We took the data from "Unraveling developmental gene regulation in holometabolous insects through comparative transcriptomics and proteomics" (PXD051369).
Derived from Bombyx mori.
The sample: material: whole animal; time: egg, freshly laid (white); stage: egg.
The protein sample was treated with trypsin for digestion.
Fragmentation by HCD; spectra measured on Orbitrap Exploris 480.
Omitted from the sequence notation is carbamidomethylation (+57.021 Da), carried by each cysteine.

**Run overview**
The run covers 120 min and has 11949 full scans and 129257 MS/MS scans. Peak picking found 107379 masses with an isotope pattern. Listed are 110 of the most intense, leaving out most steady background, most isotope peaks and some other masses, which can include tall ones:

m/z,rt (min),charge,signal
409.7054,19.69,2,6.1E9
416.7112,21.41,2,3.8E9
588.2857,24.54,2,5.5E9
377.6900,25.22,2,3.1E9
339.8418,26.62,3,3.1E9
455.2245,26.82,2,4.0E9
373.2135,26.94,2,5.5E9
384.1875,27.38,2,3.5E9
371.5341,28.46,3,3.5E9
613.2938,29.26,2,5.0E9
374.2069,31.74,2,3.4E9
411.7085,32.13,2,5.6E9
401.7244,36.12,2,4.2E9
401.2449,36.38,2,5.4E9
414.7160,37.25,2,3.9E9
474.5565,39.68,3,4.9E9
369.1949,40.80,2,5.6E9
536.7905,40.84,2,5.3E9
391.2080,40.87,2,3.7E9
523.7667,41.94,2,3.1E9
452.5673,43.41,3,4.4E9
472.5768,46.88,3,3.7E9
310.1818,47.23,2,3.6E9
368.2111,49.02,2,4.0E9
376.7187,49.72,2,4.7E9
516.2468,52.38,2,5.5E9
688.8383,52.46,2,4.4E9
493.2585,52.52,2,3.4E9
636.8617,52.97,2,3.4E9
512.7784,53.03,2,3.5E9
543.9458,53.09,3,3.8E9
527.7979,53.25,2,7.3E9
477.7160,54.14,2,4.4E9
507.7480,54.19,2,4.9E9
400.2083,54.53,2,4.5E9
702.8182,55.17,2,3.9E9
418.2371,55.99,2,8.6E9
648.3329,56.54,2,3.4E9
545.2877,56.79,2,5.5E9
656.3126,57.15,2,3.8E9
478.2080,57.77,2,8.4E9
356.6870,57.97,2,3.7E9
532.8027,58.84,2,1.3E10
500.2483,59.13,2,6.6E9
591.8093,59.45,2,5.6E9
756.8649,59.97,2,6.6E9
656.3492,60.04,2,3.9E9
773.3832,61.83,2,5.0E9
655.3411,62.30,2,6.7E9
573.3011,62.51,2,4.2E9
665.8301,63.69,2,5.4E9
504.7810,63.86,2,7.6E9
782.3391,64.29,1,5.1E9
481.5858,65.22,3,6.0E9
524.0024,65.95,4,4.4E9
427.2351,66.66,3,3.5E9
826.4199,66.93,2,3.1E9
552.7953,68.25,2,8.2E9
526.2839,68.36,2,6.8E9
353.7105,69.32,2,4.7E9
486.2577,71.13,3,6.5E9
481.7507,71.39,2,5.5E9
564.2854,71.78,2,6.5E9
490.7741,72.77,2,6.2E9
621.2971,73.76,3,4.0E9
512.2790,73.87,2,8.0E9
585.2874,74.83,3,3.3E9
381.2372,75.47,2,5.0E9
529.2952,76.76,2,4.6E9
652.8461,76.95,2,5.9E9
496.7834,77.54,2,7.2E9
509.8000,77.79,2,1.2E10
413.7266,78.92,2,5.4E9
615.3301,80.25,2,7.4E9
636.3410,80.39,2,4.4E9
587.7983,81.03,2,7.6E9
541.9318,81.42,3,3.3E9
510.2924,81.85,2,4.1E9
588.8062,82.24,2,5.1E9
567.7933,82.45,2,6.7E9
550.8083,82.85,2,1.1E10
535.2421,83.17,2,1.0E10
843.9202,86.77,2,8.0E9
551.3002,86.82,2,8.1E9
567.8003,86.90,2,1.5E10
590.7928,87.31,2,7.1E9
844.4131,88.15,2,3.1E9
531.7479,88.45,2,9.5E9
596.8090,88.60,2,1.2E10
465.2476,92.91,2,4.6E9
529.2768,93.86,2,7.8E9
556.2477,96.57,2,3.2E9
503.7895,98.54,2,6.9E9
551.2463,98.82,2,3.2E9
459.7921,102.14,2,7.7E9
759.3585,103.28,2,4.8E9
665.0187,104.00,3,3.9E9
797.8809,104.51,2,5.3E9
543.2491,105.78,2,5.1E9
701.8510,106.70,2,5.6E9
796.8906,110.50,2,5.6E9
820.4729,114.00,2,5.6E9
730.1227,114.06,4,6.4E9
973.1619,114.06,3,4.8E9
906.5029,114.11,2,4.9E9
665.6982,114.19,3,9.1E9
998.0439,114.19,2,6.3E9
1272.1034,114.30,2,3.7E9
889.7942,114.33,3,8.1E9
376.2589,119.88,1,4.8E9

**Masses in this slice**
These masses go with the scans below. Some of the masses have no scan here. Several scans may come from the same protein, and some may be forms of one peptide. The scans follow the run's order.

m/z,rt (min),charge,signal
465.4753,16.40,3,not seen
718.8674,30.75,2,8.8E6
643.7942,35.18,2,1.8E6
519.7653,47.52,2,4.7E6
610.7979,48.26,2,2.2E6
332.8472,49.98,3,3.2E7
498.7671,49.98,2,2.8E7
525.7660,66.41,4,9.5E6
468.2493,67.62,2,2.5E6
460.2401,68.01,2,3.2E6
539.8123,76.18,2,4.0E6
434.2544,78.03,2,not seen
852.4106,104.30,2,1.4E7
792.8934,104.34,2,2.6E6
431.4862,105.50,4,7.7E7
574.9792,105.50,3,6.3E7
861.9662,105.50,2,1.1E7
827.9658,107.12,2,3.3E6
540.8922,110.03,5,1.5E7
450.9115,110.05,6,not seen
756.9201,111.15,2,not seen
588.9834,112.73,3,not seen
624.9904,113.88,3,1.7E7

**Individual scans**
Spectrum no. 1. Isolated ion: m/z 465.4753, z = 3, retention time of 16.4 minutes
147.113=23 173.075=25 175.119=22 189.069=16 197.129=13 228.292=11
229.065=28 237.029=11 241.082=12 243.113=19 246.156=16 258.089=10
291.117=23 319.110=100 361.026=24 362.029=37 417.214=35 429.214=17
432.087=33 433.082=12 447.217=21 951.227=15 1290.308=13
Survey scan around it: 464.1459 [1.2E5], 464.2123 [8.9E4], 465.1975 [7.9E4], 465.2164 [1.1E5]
Assignments: no assignments
Possible peptides: no peptide assigned

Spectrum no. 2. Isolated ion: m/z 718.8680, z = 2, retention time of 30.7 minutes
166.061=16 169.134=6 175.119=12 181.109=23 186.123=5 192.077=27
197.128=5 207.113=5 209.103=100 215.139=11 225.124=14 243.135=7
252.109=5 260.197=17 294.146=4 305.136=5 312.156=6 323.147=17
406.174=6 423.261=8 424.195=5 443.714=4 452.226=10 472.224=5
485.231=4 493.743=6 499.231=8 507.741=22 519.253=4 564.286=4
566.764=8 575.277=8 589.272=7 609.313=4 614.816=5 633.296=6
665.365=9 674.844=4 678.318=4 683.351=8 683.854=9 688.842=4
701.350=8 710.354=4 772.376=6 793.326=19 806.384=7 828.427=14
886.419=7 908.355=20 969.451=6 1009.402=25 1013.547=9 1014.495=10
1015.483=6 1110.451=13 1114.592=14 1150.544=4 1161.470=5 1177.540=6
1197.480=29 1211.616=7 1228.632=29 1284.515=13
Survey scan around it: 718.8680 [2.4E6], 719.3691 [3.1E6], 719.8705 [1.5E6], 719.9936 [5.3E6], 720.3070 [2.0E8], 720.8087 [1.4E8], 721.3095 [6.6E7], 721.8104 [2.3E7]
Assignments: no assignments
Possible peptides: unassigned

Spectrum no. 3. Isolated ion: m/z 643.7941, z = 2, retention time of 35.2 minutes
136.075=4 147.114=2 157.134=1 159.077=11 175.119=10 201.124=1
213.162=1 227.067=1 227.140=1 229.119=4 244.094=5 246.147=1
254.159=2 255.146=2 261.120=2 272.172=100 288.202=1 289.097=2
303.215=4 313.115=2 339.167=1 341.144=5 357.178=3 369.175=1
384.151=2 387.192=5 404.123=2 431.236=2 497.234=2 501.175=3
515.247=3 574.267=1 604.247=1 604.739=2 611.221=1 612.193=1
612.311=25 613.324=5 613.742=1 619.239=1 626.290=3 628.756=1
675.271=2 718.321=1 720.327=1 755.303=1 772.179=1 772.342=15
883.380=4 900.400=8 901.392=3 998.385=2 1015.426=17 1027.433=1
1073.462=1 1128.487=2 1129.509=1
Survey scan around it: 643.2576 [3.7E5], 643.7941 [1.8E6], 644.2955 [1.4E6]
Assignments: y(2) 272.172, y(5) 612.311, b(9) 1015.426, b(7) 772.342, b(2) 159.077, y(1) 175.119, b(8) 900.400, int. PQD 341.144, int. DQ 244.094, b(4) 387.192, int. ID 229.119, y(7)-NH3 883.380, b(5) 515.247, int. DQCP 501.175, int. IDQ 357.178, y(2)-NH3 255.146, b(6) 675.271, int. DQC 404.123, b(9)-NH3 998.385, int. QC 289.097, b(5)-H2O 497.234, int. ID-CO 201.124, b(4)-H2O 369.175, b(7)-NH3 755.303
Possible peptides: {"SAIDQCPQDPR": "99%"}

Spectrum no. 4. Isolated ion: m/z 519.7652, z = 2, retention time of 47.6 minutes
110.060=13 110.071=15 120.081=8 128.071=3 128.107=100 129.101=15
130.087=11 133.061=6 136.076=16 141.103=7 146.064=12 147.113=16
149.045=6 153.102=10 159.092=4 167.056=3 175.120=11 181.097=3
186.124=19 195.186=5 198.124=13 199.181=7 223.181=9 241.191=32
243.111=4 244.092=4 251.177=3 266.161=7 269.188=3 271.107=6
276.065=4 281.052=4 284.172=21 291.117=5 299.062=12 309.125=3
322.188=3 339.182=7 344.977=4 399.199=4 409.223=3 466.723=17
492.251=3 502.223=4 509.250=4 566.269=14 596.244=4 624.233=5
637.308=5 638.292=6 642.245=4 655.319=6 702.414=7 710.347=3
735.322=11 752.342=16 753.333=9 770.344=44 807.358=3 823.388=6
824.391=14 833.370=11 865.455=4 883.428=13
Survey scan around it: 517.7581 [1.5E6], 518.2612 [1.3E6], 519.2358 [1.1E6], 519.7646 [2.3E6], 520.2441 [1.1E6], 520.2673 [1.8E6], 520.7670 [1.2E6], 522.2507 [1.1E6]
Assignments: no assignments
Possible peptides: unknown

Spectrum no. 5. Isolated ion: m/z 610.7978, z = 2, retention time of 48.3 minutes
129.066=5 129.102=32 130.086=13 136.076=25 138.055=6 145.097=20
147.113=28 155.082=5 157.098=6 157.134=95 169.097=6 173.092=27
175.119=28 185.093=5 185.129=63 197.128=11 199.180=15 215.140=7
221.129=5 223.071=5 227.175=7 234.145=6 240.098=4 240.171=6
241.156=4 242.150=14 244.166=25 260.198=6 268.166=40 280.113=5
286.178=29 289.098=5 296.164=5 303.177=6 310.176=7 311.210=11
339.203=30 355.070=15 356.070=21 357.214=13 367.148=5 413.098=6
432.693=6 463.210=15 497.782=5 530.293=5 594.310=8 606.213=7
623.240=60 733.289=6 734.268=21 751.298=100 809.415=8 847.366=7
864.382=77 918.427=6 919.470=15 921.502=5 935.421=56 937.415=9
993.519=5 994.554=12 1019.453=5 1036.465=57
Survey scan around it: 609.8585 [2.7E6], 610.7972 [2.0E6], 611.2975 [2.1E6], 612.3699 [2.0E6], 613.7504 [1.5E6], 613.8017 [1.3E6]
Assignments: y(5) 751.298, a(2) 157.134, y(6) 864.382, b(2) 185.129, y(4) 623.240, y(8) 1036.465, y(7) 935.421, b(3)-H2O 268.166, b(4)-H2O 339.203, b(3) 286.178, y(1) 175.119, int. TA 173.092, y(5)-NH3 734.268, int. TA-CO 145.097, y(3) 463.210, int. LQ 242.150, b(4) 357.214, int. LT-H2O 197.128, y(4)-NH3 606.213, int. LT 215.140, y(6)-NH3 847.366, y(6) 2+ 432.693, b(8) 918.427, y(2) 303.177, int. QC 289.098, y(8)-NH3 1019.453, int. TA-H2O 155.082
Possible peptides: {"ALTALQCCQR": "99%"}

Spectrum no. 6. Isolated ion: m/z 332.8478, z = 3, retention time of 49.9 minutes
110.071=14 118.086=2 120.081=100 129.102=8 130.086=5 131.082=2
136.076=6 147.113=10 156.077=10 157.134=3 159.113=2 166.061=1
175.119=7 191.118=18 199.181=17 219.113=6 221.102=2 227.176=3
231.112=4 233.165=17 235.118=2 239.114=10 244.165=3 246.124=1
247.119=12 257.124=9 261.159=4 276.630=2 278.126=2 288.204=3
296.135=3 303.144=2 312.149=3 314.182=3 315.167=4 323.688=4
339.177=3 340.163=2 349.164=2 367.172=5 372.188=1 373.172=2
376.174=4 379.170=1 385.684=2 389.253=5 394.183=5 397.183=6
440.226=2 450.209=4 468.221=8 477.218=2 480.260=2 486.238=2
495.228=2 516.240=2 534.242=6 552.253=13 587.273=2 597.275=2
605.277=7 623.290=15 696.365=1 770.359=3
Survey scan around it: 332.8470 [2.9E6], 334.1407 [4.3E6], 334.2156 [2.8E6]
Assignments: imm. F 120.081, int. FA-CO 191.118, int. LF-CO 233.165, a(2) 199.181, y(6) 623.290, imm. H 110.071, y(5) 552.253, y(2)-H2O 239.114, y(1) 156.077, y(2) 257.124, y(6)-H2O 605.277, int. GTHT 397.183, y(5)-H2O 534.242, int. FA 219.113, y(3) 394.183, int. AGTH 367.172, int. LF 261.159, y(3)-H2O 376.174, y(6) 2+ 312.149, y(7) 770.359, int. GTH 296.135, b(2) 227.176, y(4) 495.228, int. GTH-H2O 278.126, y(5) 2+ 276.630, y(6)-H2O 2+ 303.144, y(7) 2+ 385.684, int. THT 340.163, y(4)-H2O 477.218
Possible peptides: {"ILFAGTHTH": "99%"}

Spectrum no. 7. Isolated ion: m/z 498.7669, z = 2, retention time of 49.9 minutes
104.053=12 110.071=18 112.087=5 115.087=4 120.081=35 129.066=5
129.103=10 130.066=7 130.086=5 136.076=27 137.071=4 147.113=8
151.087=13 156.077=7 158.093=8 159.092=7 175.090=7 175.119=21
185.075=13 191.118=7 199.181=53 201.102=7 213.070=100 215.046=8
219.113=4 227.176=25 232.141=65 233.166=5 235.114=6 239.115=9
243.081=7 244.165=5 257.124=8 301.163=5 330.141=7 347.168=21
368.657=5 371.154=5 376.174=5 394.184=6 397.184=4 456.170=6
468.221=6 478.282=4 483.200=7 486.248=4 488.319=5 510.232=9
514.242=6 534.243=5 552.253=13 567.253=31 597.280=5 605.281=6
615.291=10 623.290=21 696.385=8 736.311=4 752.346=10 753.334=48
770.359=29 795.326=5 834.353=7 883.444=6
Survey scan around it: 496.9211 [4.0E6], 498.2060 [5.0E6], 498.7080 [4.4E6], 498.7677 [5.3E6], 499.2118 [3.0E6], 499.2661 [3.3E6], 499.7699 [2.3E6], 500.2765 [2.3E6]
The same neutral mass as scan 6, in a different charge state and at about the same time. Recurring here: that scan's b(2), y(1), y(2), y(3), y(5), y(6) and y(7).
Assignments: a(2) 199.181, imm. F 120.081, y(7) 770.359, b(2) 227.176, y(6) 623.290, imm. H 110.071, y(5) 552.253, y(7)-H2O 752.346, y(2)-H2O 239.115, y(2) 257.124, y(1) 156.077, y(3) 394.184, y(8) 883.444, y(6)-H2O 605.281, y(3)-H2O 376.174, y(5)-H2O 534.243, int. GTHT 397.184
Possible peptides: {"ILFAGTHTH": "99%"}

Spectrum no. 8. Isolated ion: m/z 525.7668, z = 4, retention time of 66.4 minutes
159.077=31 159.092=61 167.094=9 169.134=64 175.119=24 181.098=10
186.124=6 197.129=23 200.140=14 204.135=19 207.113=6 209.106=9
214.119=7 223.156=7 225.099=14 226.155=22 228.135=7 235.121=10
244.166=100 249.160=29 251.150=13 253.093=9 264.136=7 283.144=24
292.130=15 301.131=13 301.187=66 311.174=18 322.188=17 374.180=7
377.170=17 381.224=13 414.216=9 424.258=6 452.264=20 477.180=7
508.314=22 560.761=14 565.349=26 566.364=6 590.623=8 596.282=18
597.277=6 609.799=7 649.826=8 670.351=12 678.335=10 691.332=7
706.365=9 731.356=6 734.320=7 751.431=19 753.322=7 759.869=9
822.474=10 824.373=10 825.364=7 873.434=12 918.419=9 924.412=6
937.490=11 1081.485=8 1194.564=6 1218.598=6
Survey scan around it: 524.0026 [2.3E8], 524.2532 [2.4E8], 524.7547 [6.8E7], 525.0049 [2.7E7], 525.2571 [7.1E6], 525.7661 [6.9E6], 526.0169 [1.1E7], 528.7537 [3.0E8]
Assignments: y(2) 244.166, imm. W 159.092, y(5) 565.349, y(2)-H2O 226.155, y(4) 452.264, y(6) 751.431, int. LAH 322.188, y(6) 3+ 251.150, y(3) 381.224, y(15) 2+ 873.434, y(8) 937.490, y(7) 822.474, int. LYH 414.216, y(11) 2+ 649.826, y(12) 2+ 731.356
Possible peptides: {"VSAPGNLYHSHDAWLAHPK": "75%"}

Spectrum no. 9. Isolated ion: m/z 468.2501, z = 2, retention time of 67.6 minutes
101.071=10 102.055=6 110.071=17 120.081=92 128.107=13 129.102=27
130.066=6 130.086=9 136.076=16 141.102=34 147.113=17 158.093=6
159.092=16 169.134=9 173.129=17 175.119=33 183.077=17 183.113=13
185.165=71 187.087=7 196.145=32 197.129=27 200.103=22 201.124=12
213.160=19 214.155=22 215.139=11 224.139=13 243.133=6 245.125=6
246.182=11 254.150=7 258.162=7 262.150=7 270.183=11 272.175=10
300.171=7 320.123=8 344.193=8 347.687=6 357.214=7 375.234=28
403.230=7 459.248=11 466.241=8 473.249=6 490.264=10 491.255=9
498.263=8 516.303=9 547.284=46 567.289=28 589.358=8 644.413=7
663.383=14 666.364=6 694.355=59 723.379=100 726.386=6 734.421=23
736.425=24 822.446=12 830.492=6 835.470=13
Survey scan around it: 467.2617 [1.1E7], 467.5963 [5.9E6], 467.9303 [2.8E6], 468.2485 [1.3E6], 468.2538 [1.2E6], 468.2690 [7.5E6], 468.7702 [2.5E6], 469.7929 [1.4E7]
Assignments: imm. F 120.081, y(6) 694.355, y(5) 547.284, y(1) 175.119, y(3) 375.234, a(2) 214.155, b(2)-H2O 224.139, p-H2O 2+ 459.248, a(1) 101.071, y(4) 490.264, int. FGD 320.123, y(2) 262.150, y(1)-NH3 158.093, y(2)-NH3 245.125
Possible peptides: {"QLFGDISR": "99%"}

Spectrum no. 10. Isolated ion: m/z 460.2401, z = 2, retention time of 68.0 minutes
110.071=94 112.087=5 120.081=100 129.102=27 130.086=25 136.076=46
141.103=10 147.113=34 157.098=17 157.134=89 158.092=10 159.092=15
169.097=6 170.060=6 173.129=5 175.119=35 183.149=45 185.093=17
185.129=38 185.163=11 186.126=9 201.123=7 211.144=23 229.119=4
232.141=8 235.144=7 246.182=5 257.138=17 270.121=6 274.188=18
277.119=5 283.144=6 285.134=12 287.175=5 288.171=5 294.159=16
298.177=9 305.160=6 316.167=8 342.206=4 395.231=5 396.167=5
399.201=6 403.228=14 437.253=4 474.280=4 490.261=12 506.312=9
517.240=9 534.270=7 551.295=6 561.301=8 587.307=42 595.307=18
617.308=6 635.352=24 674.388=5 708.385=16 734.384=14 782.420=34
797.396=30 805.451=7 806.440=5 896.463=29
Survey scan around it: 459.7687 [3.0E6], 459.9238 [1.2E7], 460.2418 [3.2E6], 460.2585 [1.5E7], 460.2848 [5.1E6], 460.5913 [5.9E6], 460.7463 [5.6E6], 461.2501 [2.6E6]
Assignments: imm. F 120.081, imm. H 110.071, y(1) 175.119, y(6) 782.420, y(5) 635.352, a(2) 257.138, b(2) 285.134, y(1)-NH3 158.092, y(4) 506.312, y(2)-NH3 305.160, imm. R-NH3 112.087, b(3)-H2O 396.167
Possible peptides: {"HFEIAFR": "90%"}

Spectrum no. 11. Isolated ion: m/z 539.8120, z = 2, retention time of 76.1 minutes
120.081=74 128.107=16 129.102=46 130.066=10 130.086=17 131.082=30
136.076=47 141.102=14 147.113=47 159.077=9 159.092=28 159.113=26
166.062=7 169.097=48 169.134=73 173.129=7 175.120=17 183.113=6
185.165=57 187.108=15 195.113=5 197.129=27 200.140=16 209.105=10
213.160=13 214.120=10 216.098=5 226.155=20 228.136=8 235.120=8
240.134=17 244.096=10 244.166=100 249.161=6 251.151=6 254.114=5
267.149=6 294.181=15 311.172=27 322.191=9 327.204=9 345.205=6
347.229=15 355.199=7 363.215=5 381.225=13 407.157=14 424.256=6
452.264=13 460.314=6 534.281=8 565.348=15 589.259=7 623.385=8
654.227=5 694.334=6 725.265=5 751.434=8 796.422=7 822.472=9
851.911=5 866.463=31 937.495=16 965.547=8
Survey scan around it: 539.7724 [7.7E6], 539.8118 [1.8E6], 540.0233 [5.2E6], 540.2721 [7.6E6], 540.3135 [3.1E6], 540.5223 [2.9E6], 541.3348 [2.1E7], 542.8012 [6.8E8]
Assignments: a(2) 185.165, imm. Y 136.076, y(1) 147.113, y(1)-H2O 129.102, y(7) 866.463, y(1)-NH3 130.086, y(3) 347.229, int. NEY 407.157, b(2) 213.160, b(3) 327.204, y(4) 460.314
Possible peptides: {"LVNEYLSIK": "99%"}

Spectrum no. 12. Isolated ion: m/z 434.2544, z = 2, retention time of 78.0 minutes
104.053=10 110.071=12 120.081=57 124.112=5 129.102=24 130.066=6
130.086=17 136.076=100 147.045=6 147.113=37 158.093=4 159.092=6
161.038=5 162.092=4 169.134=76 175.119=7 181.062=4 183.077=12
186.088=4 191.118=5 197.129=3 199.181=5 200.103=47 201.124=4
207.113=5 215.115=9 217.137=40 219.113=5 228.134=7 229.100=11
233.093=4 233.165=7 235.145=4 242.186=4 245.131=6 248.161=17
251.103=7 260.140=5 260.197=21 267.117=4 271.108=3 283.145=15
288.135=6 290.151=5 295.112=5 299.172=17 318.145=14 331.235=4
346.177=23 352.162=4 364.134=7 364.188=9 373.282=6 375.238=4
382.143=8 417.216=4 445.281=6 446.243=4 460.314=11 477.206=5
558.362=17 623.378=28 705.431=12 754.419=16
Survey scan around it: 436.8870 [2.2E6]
Assignments: imm. Y 136.076, a(2) 217.137, y(1) 147.113, y(5) 623.378, y(1)-H2O 129.102, int. YSL-H2O 346.177, y(2) 260.197, y(1)-NH3 130.086, y(6) 754.419, y(4) 460.314, imm. M 104.053, int. YSL 364.188, int. MYS 382.143, int. MYS-H2O 364.134, y(3) 373.282, b(2) 245.131, y(2)-H2O 242.186
Possible peptides: {"LMYSLIK": "99%"}

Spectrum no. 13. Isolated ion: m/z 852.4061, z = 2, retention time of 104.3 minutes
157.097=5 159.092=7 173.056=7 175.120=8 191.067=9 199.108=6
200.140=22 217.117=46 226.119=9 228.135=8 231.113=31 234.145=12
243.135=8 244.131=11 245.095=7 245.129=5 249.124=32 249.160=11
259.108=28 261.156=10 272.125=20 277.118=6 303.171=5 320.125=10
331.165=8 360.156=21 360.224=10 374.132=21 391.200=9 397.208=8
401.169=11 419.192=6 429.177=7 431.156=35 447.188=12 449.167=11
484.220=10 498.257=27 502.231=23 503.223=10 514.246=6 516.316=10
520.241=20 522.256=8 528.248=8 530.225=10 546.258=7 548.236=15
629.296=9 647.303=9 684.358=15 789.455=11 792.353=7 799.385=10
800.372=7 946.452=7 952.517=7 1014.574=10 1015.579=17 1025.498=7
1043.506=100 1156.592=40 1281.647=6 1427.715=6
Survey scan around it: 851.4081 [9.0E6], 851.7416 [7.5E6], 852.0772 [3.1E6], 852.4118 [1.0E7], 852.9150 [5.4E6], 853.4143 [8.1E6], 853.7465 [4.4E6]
Assignments: y(9) 1043.506, y(2)-NH3 217.117, y(10) 1156.592, b(4)-H2O 431.156, a(2) 249.124, b(2)-H2O 259.108, y(4) 498.257, b(3)-H2O 374.132, int. PFD 360.156, a(5) 520.241, int. DGV 272.125, b(5) 548.236, y(6) 684.358, int. PFDS 447.188, y(2) 234.145, b(4) 449.167, y(7) 799.385, int. FDG 320.125, b(5)-H2O 530.225, int. PFDSVT 647.303, y(9) 2+ 522.256, y(3) 397.208, int. PFDSV 546.258, y(9)-H2O 1025.498, y(8) 946.452, int. DG 173.056, y(13) 1427.715, int. FDGV 419.192, b(2) 277.118, int. PF 245.129, int. GV 157.097
Possible peptides: {"EFDGVLPFDSVTYSK": "90%"}

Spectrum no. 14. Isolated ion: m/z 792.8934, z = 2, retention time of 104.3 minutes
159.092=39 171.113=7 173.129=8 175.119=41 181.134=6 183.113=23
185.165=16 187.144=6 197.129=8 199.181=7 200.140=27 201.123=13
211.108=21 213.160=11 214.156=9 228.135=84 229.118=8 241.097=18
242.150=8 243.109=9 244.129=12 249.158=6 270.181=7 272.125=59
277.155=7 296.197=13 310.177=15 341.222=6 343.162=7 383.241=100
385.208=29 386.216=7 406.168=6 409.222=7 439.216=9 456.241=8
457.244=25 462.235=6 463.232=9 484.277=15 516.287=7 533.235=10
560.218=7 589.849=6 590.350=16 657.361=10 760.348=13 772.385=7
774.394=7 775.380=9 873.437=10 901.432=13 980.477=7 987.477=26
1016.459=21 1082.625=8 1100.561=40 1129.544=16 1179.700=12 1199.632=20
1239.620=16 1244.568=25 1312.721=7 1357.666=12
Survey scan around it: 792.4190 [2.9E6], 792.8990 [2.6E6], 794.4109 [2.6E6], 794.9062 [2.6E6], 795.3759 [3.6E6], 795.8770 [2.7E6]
Assignments: b(2) 228.135, a(2) 200.140, y(3) 457.244, y(10) 1244.568, y(8) 1016.459, b(2)-NH3 211.108, y(9) 1129.544, y(2) 310.177, y(7) 901.432, y(11) 1357.666, y(5) 657.361, b(4)-NH3 439.216, b(4) 456.241, int. NLD 343.162, y(6) 772.385, b(3) 341.222
Possible peptides: {"LNLDLDEDSIFYK": "99%"}

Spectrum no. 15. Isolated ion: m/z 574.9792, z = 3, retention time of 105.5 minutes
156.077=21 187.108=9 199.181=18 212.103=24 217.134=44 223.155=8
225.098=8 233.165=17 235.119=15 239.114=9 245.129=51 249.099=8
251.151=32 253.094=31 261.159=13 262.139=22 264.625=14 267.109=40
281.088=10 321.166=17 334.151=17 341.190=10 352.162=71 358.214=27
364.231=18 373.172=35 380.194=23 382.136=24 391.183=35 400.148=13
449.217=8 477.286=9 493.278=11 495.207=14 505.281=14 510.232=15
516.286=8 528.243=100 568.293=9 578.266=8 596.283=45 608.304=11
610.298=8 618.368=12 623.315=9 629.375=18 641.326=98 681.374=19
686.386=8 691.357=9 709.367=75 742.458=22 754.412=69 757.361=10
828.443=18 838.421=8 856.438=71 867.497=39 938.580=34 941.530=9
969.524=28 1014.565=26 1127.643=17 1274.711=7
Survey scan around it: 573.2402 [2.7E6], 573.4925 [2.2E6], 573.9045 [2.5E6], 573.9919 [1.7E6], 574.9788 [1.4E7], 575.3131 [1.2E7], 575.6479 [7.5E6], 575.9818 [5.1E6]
Assignments: y(4) 528.243, y(5) 641.326, b(6) 709.367, b(7) 856.438, b(3) 352.162, y(6) 754.412, int. PF 245.129, b(5) 596.283, int. PF-CO 217.134, int. HE 267.109, y(7) 867.497, y(3) 391.183, y(3)-H2O 373.172, int. LH 251.151, int. DH 253.094, b(8) 969.524, int. PFL 358.214, y(8) 1014.565, int. HED 382.136, int. LHE 380.194, y(2) 262.139, a(6) 681.374, a(7) 828.443, y(9) 1127.643, int. FL-CO 233.165, b(3)-H2O 334.151, y(5) 2+ 321.166, int. HP 235.119, y(4)-H2O 510.232, int. PFLF 505.281, y(4) 2+ 264.625, int. FL 261.159, int. PFLFL 618.368, int. ILHE 493.278, y(5)-H2O 623.315, int. HE-CO 239.114, a(5) 568.293, a(2) 187.108, a(8) 941.530, b(6)-H2O 691.357, int. DH-CO 225.098, int. LH-CO 223.155, b(4) 449.217, b(7)-H2O 838.421, int. HE-H2O 249.099, y(11) 2+ 686.386, y(10) 1274.711
Possible peptides: {"VDHPFLFLILHEDK": "99%"}

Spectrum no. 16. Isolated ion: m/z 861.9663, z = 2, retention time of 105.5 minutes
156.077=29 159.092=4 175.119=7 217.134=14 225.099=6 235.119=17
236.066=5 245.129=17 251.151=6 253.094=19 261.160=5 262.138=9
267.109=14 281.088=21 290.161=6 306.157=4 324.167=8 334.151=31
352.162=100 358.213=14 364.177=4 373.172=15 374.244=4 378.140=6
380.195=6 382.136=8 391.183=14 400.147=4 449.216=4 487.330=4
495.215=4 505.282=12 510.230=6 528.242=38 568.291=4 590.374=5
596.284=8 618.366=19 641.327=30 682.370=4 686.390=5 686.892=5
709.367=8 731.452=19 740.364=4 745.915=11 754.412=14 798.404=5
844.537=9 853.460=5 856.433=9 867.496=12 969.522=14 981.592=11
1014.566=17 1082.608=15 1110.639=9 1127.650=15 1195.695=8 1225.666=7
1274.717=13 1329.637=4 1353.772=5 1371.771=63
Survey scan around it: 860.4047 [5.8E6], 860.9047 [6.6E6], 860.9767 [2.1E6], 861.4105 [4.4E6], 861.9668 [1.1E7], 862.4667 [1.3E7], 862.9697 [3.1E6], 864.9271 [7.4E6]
Same neutral mass as scan 15, at another charge and at about the same time. Shared peaks include that scan's y(4), y(5), y(6), y(7), y(8), y(9), y(10) and y(11) 2+.
Assignments: b(3) 352.162, y(11) 1371.771, y(4) 528.242, b(3)-H2O 334.151, y(5) 641.327, int. DH 253.094, int. PFLFLI 731.452, int. PFLFL 618.366, y(8) 1014.566, int. PF 245.129, int. HP 235.119, y(3)-H2O 373.172, b(9) 1082.608, y(9) 1127.650, y(6) 754.412, int. HE 267.109, int. PFL 358.213, int. PF-CO 217.134, y(3) 391.183, b(8) 969.522, y(10) 1274.717, int. PFLF 505.282, y(7) 867.496, y(12)-H2O 2+ 745.915, y(2) 262.138, b(7) 856.433, b(6) 709.367, b(10) 1195.695, a(3) 324.167, b(5) 596.284, int. HED 382.136, int. DH-CO 225.099, int. LH 251.151, int. LHE 380.195, y(4)-H2O 510.230, p-NH3 2+ 853.460, y(11) 2+ M+1 686.892, y(11)-H2O 1353.772, y(11) 2+ 686.390, int. FL 261.160, int. LFL 374.244, a(5) 568.291, b(4) 449.216, int. LFLI 487.330
Possible peptides: {"VDHPFLFLILHEDK": "99%"}

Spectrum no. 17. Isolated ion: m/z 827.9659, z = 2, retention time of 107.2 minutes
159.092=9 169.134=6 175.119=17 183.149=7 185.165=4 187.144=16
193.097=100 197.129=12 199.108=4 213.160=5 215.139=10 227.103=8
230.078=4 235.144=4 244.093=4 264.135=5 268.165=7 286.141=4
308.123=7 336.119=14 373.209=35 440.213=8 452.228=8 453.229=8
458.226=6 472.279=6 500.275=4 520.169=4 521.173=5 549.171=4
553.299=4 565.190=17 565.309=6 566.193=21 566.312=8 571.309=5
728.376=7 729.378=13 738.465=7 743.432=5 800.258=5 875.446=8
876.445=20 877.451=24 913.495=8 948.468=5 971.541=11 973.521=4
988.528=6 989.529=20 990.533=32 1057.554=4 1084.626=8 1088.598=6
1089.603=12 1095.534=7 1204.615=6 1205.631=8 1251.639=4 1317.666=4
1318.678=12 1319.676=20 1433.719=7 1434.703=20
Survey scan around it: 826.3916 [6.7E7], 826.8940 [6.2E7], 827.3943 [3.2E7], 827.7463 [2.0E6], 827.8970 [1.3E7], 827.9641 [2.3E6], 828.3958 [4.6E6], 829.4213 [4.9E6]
Assignments: y(3) 373.209, a(2) 187.144, b(2)-H2O 197.129, y(9) 971.541, b(2) 215.139, b(5)-H2O 440.213, y(10) 1084.626, b(3)-H2O 268.165, y(4) 472.279, b(5) 458.226, y(7) 743.432, b(6) 571.309, b(6)-H2O 553.299
Possible peptides: {"ITADGLIEVTGLVPEK": "90%"}

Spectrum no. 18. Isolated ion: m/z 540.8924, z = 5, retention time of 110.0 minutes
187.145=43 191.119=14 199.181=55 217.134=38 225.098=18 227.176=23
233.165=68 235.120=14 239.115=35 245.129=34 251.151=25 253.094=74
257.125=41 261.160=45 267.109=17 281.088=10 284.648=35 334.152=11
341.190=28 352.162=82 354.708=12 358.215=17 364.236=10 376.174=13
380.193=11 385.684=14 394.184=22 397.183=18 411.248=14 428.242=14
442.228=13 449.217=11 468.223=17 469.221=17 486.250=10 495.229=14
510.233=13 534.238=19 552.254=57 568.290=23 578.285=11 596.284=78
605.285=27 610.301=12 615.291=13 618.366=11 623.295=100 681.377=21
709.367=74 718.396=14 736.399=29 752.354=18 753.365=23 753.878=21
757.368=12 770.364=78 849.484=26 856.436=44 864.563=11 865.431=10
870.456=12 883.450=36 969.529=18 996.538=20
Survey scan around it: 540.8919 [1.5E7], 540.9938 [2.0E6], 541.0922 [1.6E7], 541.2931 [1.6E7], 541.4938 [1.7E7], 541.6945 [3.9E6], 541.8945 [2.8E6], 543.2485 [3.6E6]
Against scan 16, this peptide measures about 977.51 Da heavier. Recurring here: scan 16's b(3), b(4), b(5), b(6), b(7) and b(8).
Assignments: y(6) 623.295, b(3) 352.162, y(7) 770.364, b(5) 596.284, int. DH 253.094, b(6) 709.367, int. FL-CO 233.165, y(5) 552.254, int. LI-CO 199.181, int. FL 261.160, b(7) 856.436, y(2) 257.125, int. PF-CO 217.134, y(8) 883.450, y(2)-H2O 239.115, int. PF 245.129, y(6)-H2O 605.285, int. LH 251.151, int. LI 227.176, a(5) 568.290, y(13) 2+ 753.365, y(3) 394.184, a(6) 681.377, y(9) 996.538, y(5)-H2O 534.238, y(7)-H2O 752.354, b(8) 969.529, int. GTHT 397.183, int. DH-CO 225.098, int. HE 267.109, int. PFL 358.215, int. HP 235.120, y(7) 2+ 385.684, y(4) 495.229, int. HEDK 510.233, y(8) 2+ 442.228, y(3)-H2O 376.174, int. PFLFL 618.366, int. LHE 380.193, b(3)-H2O 334.152, b(4) 449.217, y(8)-H2O 865.431, int. ILH 364.236
Possible peptides: {"VDHPFLFLILHEDKILFAGTHTH": "99%"}

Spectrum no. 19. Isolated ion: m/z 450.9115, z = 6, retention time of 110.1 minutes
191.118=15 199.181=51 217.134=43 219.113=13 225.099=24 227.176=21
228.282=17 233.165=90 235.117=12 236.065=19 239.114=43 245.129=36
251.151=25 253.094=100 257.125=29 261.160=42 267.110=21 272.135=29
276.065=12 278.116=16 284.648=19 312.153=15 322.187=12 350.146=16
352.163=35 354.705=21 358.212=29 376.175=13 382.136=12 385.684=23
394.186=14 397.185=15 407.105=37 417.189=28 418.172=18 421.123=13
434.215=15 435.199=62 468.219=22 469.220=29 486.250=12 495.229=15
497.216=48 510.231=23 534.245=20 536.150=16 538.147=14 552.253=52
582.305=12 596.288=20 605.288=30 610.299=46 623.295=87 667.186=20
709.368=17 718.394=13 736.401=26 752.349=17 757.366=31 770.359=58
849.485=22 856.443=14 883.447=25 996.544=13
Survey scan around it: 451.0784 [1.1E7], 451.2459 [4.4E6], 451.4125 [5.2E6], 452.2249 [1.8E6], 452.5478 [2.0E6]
Same neutral mass as scan 18, in a different charge state and at about the same time. Recurring here: scan 18's y(3), y(4), y(5), y(6), y(7), y(7) 2+, y(8) and y(9).
Assignments: y(6) 623.295, y(7) 770.359, y(5) 552.253, int. DHPF 497.216, y(2)-H2O 239.114, b(3) 352.163, y(6)-H2O 605.288, y(2) 257.125, int. PFL 358.212, y(8) 883.447, int. HEDK 510.231, y(7) 2+ 385.684, y(5)-H2O 534.245, b(5) 596.288, b(6) 709.368, y(7)-H2O 752.349, int. DHP 350.146, y(4) 495.229, int. GTHT 397.185, y(6) 2+ 312.153, b(7) 856.443, y(3) 394.186, y(9) 996.544, y(3)-H2O 376.175, int. HED 382.136
Possible peptides: {"VDHPFLFLILHEDKILFAGTHTH": "99%"}

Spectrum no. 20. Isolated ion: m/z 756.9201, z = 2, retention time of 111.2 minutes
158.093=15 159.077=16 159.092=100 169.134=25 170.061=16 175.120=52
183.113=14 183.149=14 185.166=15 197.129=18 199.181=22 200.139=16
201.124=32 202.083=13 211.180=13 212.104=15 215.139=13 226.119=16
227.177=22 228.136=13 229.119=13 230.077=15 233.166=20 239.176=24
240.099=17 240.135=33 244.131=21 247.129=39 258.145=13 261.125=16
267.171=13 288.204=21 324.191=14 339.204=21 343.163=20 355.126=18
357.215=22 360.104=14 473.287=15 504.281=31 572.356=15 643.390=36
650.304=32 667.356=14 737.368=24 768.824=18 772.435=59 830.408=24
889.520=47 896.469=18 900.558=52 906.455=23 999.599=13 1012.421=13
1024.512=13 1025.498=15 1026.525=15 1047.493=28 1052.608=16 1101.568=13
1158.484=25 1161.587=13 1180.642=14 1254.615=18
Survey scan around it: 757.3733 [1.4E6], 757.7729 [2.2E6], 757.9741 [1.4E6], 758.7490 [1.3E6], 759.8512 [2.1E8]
Assignments: no assignments
Possible peptides: unidentified

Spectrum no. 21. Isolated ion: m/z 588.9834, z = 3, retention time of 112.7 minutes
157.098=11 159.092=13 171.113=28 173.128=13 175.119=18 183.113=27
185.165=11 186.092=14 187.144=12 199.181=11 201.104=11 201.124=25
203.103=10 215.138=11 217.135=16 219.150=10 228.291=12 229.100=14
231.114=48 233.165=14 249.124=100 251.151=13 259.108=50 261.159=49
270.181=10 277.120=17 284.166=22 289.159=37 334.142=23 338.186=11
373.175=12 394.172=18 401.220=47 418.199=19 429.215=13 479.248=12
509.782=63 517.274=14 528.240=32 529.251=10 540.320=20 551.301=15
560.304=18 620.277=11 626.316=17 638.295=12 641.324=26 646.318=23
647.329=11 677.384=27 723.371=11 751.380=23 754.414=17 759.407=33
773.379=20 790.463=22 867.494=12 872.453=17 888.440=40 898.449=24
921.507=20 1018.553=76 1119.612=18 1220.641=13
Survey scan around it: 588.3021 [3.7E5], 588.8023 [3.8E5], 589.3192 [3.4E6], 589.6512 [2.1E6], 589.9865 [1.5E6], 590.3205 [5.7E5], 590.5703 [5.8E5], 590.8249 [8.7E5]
Assignments: y(4) 528.240, y(11)-H2O 2+ 677.384, y(5) 641.324, b(7) 898.449, b(6) 751.380, b(3) 394.172, y(6) 754.414, y(3)-H2O 373.175, y(7) 867.494, b(5) 638.295, b(5)-H2O 620.277
Possible peptides: {"[Acetyl]-VDHPFLFLILHEDK": "35%"}

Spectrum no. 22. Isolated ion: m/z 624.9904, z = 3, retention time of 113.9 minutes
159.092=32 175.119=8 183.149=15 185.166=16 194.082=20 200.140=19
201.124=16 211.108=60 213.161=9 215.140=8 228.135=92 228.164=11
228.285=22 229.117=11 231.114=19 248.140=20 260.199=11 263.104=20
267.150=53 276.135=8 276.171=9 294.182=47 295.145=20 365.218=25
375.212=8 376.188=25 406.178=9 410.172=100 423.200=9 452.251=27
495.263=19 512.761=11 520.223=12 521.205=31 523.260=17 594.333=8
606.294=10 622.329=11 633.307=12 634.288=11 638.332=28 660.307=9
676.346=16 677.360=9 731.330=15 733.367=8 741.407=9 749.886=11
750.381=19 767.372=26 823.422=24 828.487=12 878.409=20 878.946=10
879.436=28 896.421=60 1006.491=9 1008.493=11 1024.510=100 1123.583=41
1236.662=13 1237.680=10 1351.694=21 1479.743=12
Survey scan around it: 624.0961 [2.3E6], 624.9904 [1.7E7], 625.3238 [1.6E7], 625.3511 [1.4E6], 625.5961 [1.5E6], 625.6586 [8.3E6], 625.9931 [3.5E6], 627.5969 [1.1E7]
Assignments: no assignments
Possible peptides: none found

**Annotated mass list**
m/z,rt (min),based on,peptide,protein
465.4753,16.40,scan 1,not assigned,-
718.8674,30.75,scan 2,not assigned,-
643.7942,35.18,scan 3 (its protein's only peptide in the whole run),SAIDQCPQDPR,Uncharacterized protein (A0A8R1WMT0) (rests on one peptide)
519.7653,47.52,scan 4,not assigned,-
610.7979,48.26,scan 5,ALTALQCCQR,Replication factor C4 (Q1HPL1)
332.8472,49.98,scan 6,ILFAGTHTH,Chymotrypsin inhibitor CI-8A (Q967V9)
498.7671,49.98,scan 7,ILFAGTHTH,Chymotrypsin inhibitor CI-8A (Q967V9)
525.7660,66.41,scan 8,VSAPGNLYHSHDAWLAHPK (uncertain),-
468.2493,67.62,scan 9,QLFGDISR,Replication factor C4 (Q1HPL1)
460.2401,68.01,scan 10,HFEIAFR,EF-hand domain-containing protein (A0A8R2R1N1)
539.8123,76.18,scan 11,LVNEYLSIK,Replication factor C4 (Q1HPL1)
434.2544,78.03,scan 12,LMYSLIK,EF-hand domain-containing protein (A0A8R2R1N1)
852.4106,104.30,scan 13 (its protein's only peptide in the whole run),EFDGVLPFDSVTYSK,Uncharacterized protein (A0A8R1WL49) (rests on one peptide)
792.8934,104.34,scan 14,LNLDLDEDSIFYK,EF-hand domain-containing protein (A0A8R2R1N1)
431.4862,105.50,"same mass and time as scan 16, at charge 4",VDHPFLFLILHEDK,Chymotrypsin inhibitor CI-8A (Q967V9)
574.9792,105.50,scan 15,VDHPFLFLILHEDK,Chymotrypsin inhibitor CI-8A (Q967V9)
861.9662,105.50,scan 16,VDHPFLFLILHEDK,Chymotrypsin inhibitor CI-8A (Q967V9)
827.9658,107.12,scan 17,ITADGLIEVTGLVPEK,Replication factor C4 (Q1HPL1)
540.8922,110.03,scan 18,VDHPFLFLILHEDKILFAGTHTH,Chymotrypsin inhibitor CI-8A (Q967V9)
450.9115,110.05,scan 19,VDHPFLFLILHEDKILFAGTHTH,Chymotrypsin inhibitor CI-8A (Q967V9)
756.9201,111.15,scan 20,not assigned,-
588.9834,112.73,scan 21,[Acetyl]-VDHPFLFLILHEDK (only a guess),"Chymotrypsin inhibitor CI-8A (Q967V9), if the peptide is right"
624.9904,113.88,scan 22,not assigned,-

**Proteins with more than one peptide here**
- Scans 5, 9, 11 and 17: 4 peptides of Replication factor C4 (733023, Q1HPL1). These scans cover residues 87-94, 234-243 and 248-272 of its 351 residues.
- Scans 6, 7, 15, 16, 18 and 19: 3 peptides of Chymotrypsin inhibitor CI-8A (Q967V9). These scans cover residues 373-395 of its 395 residues. Scan 21 may belong here too.
- Scans 10, 12 and 14: 3 peptides of EF-hand domain-containing protein (A0A8R2R1N1). These scans cover residues 194-206, 231-237 and 466-472 of its 484 residues.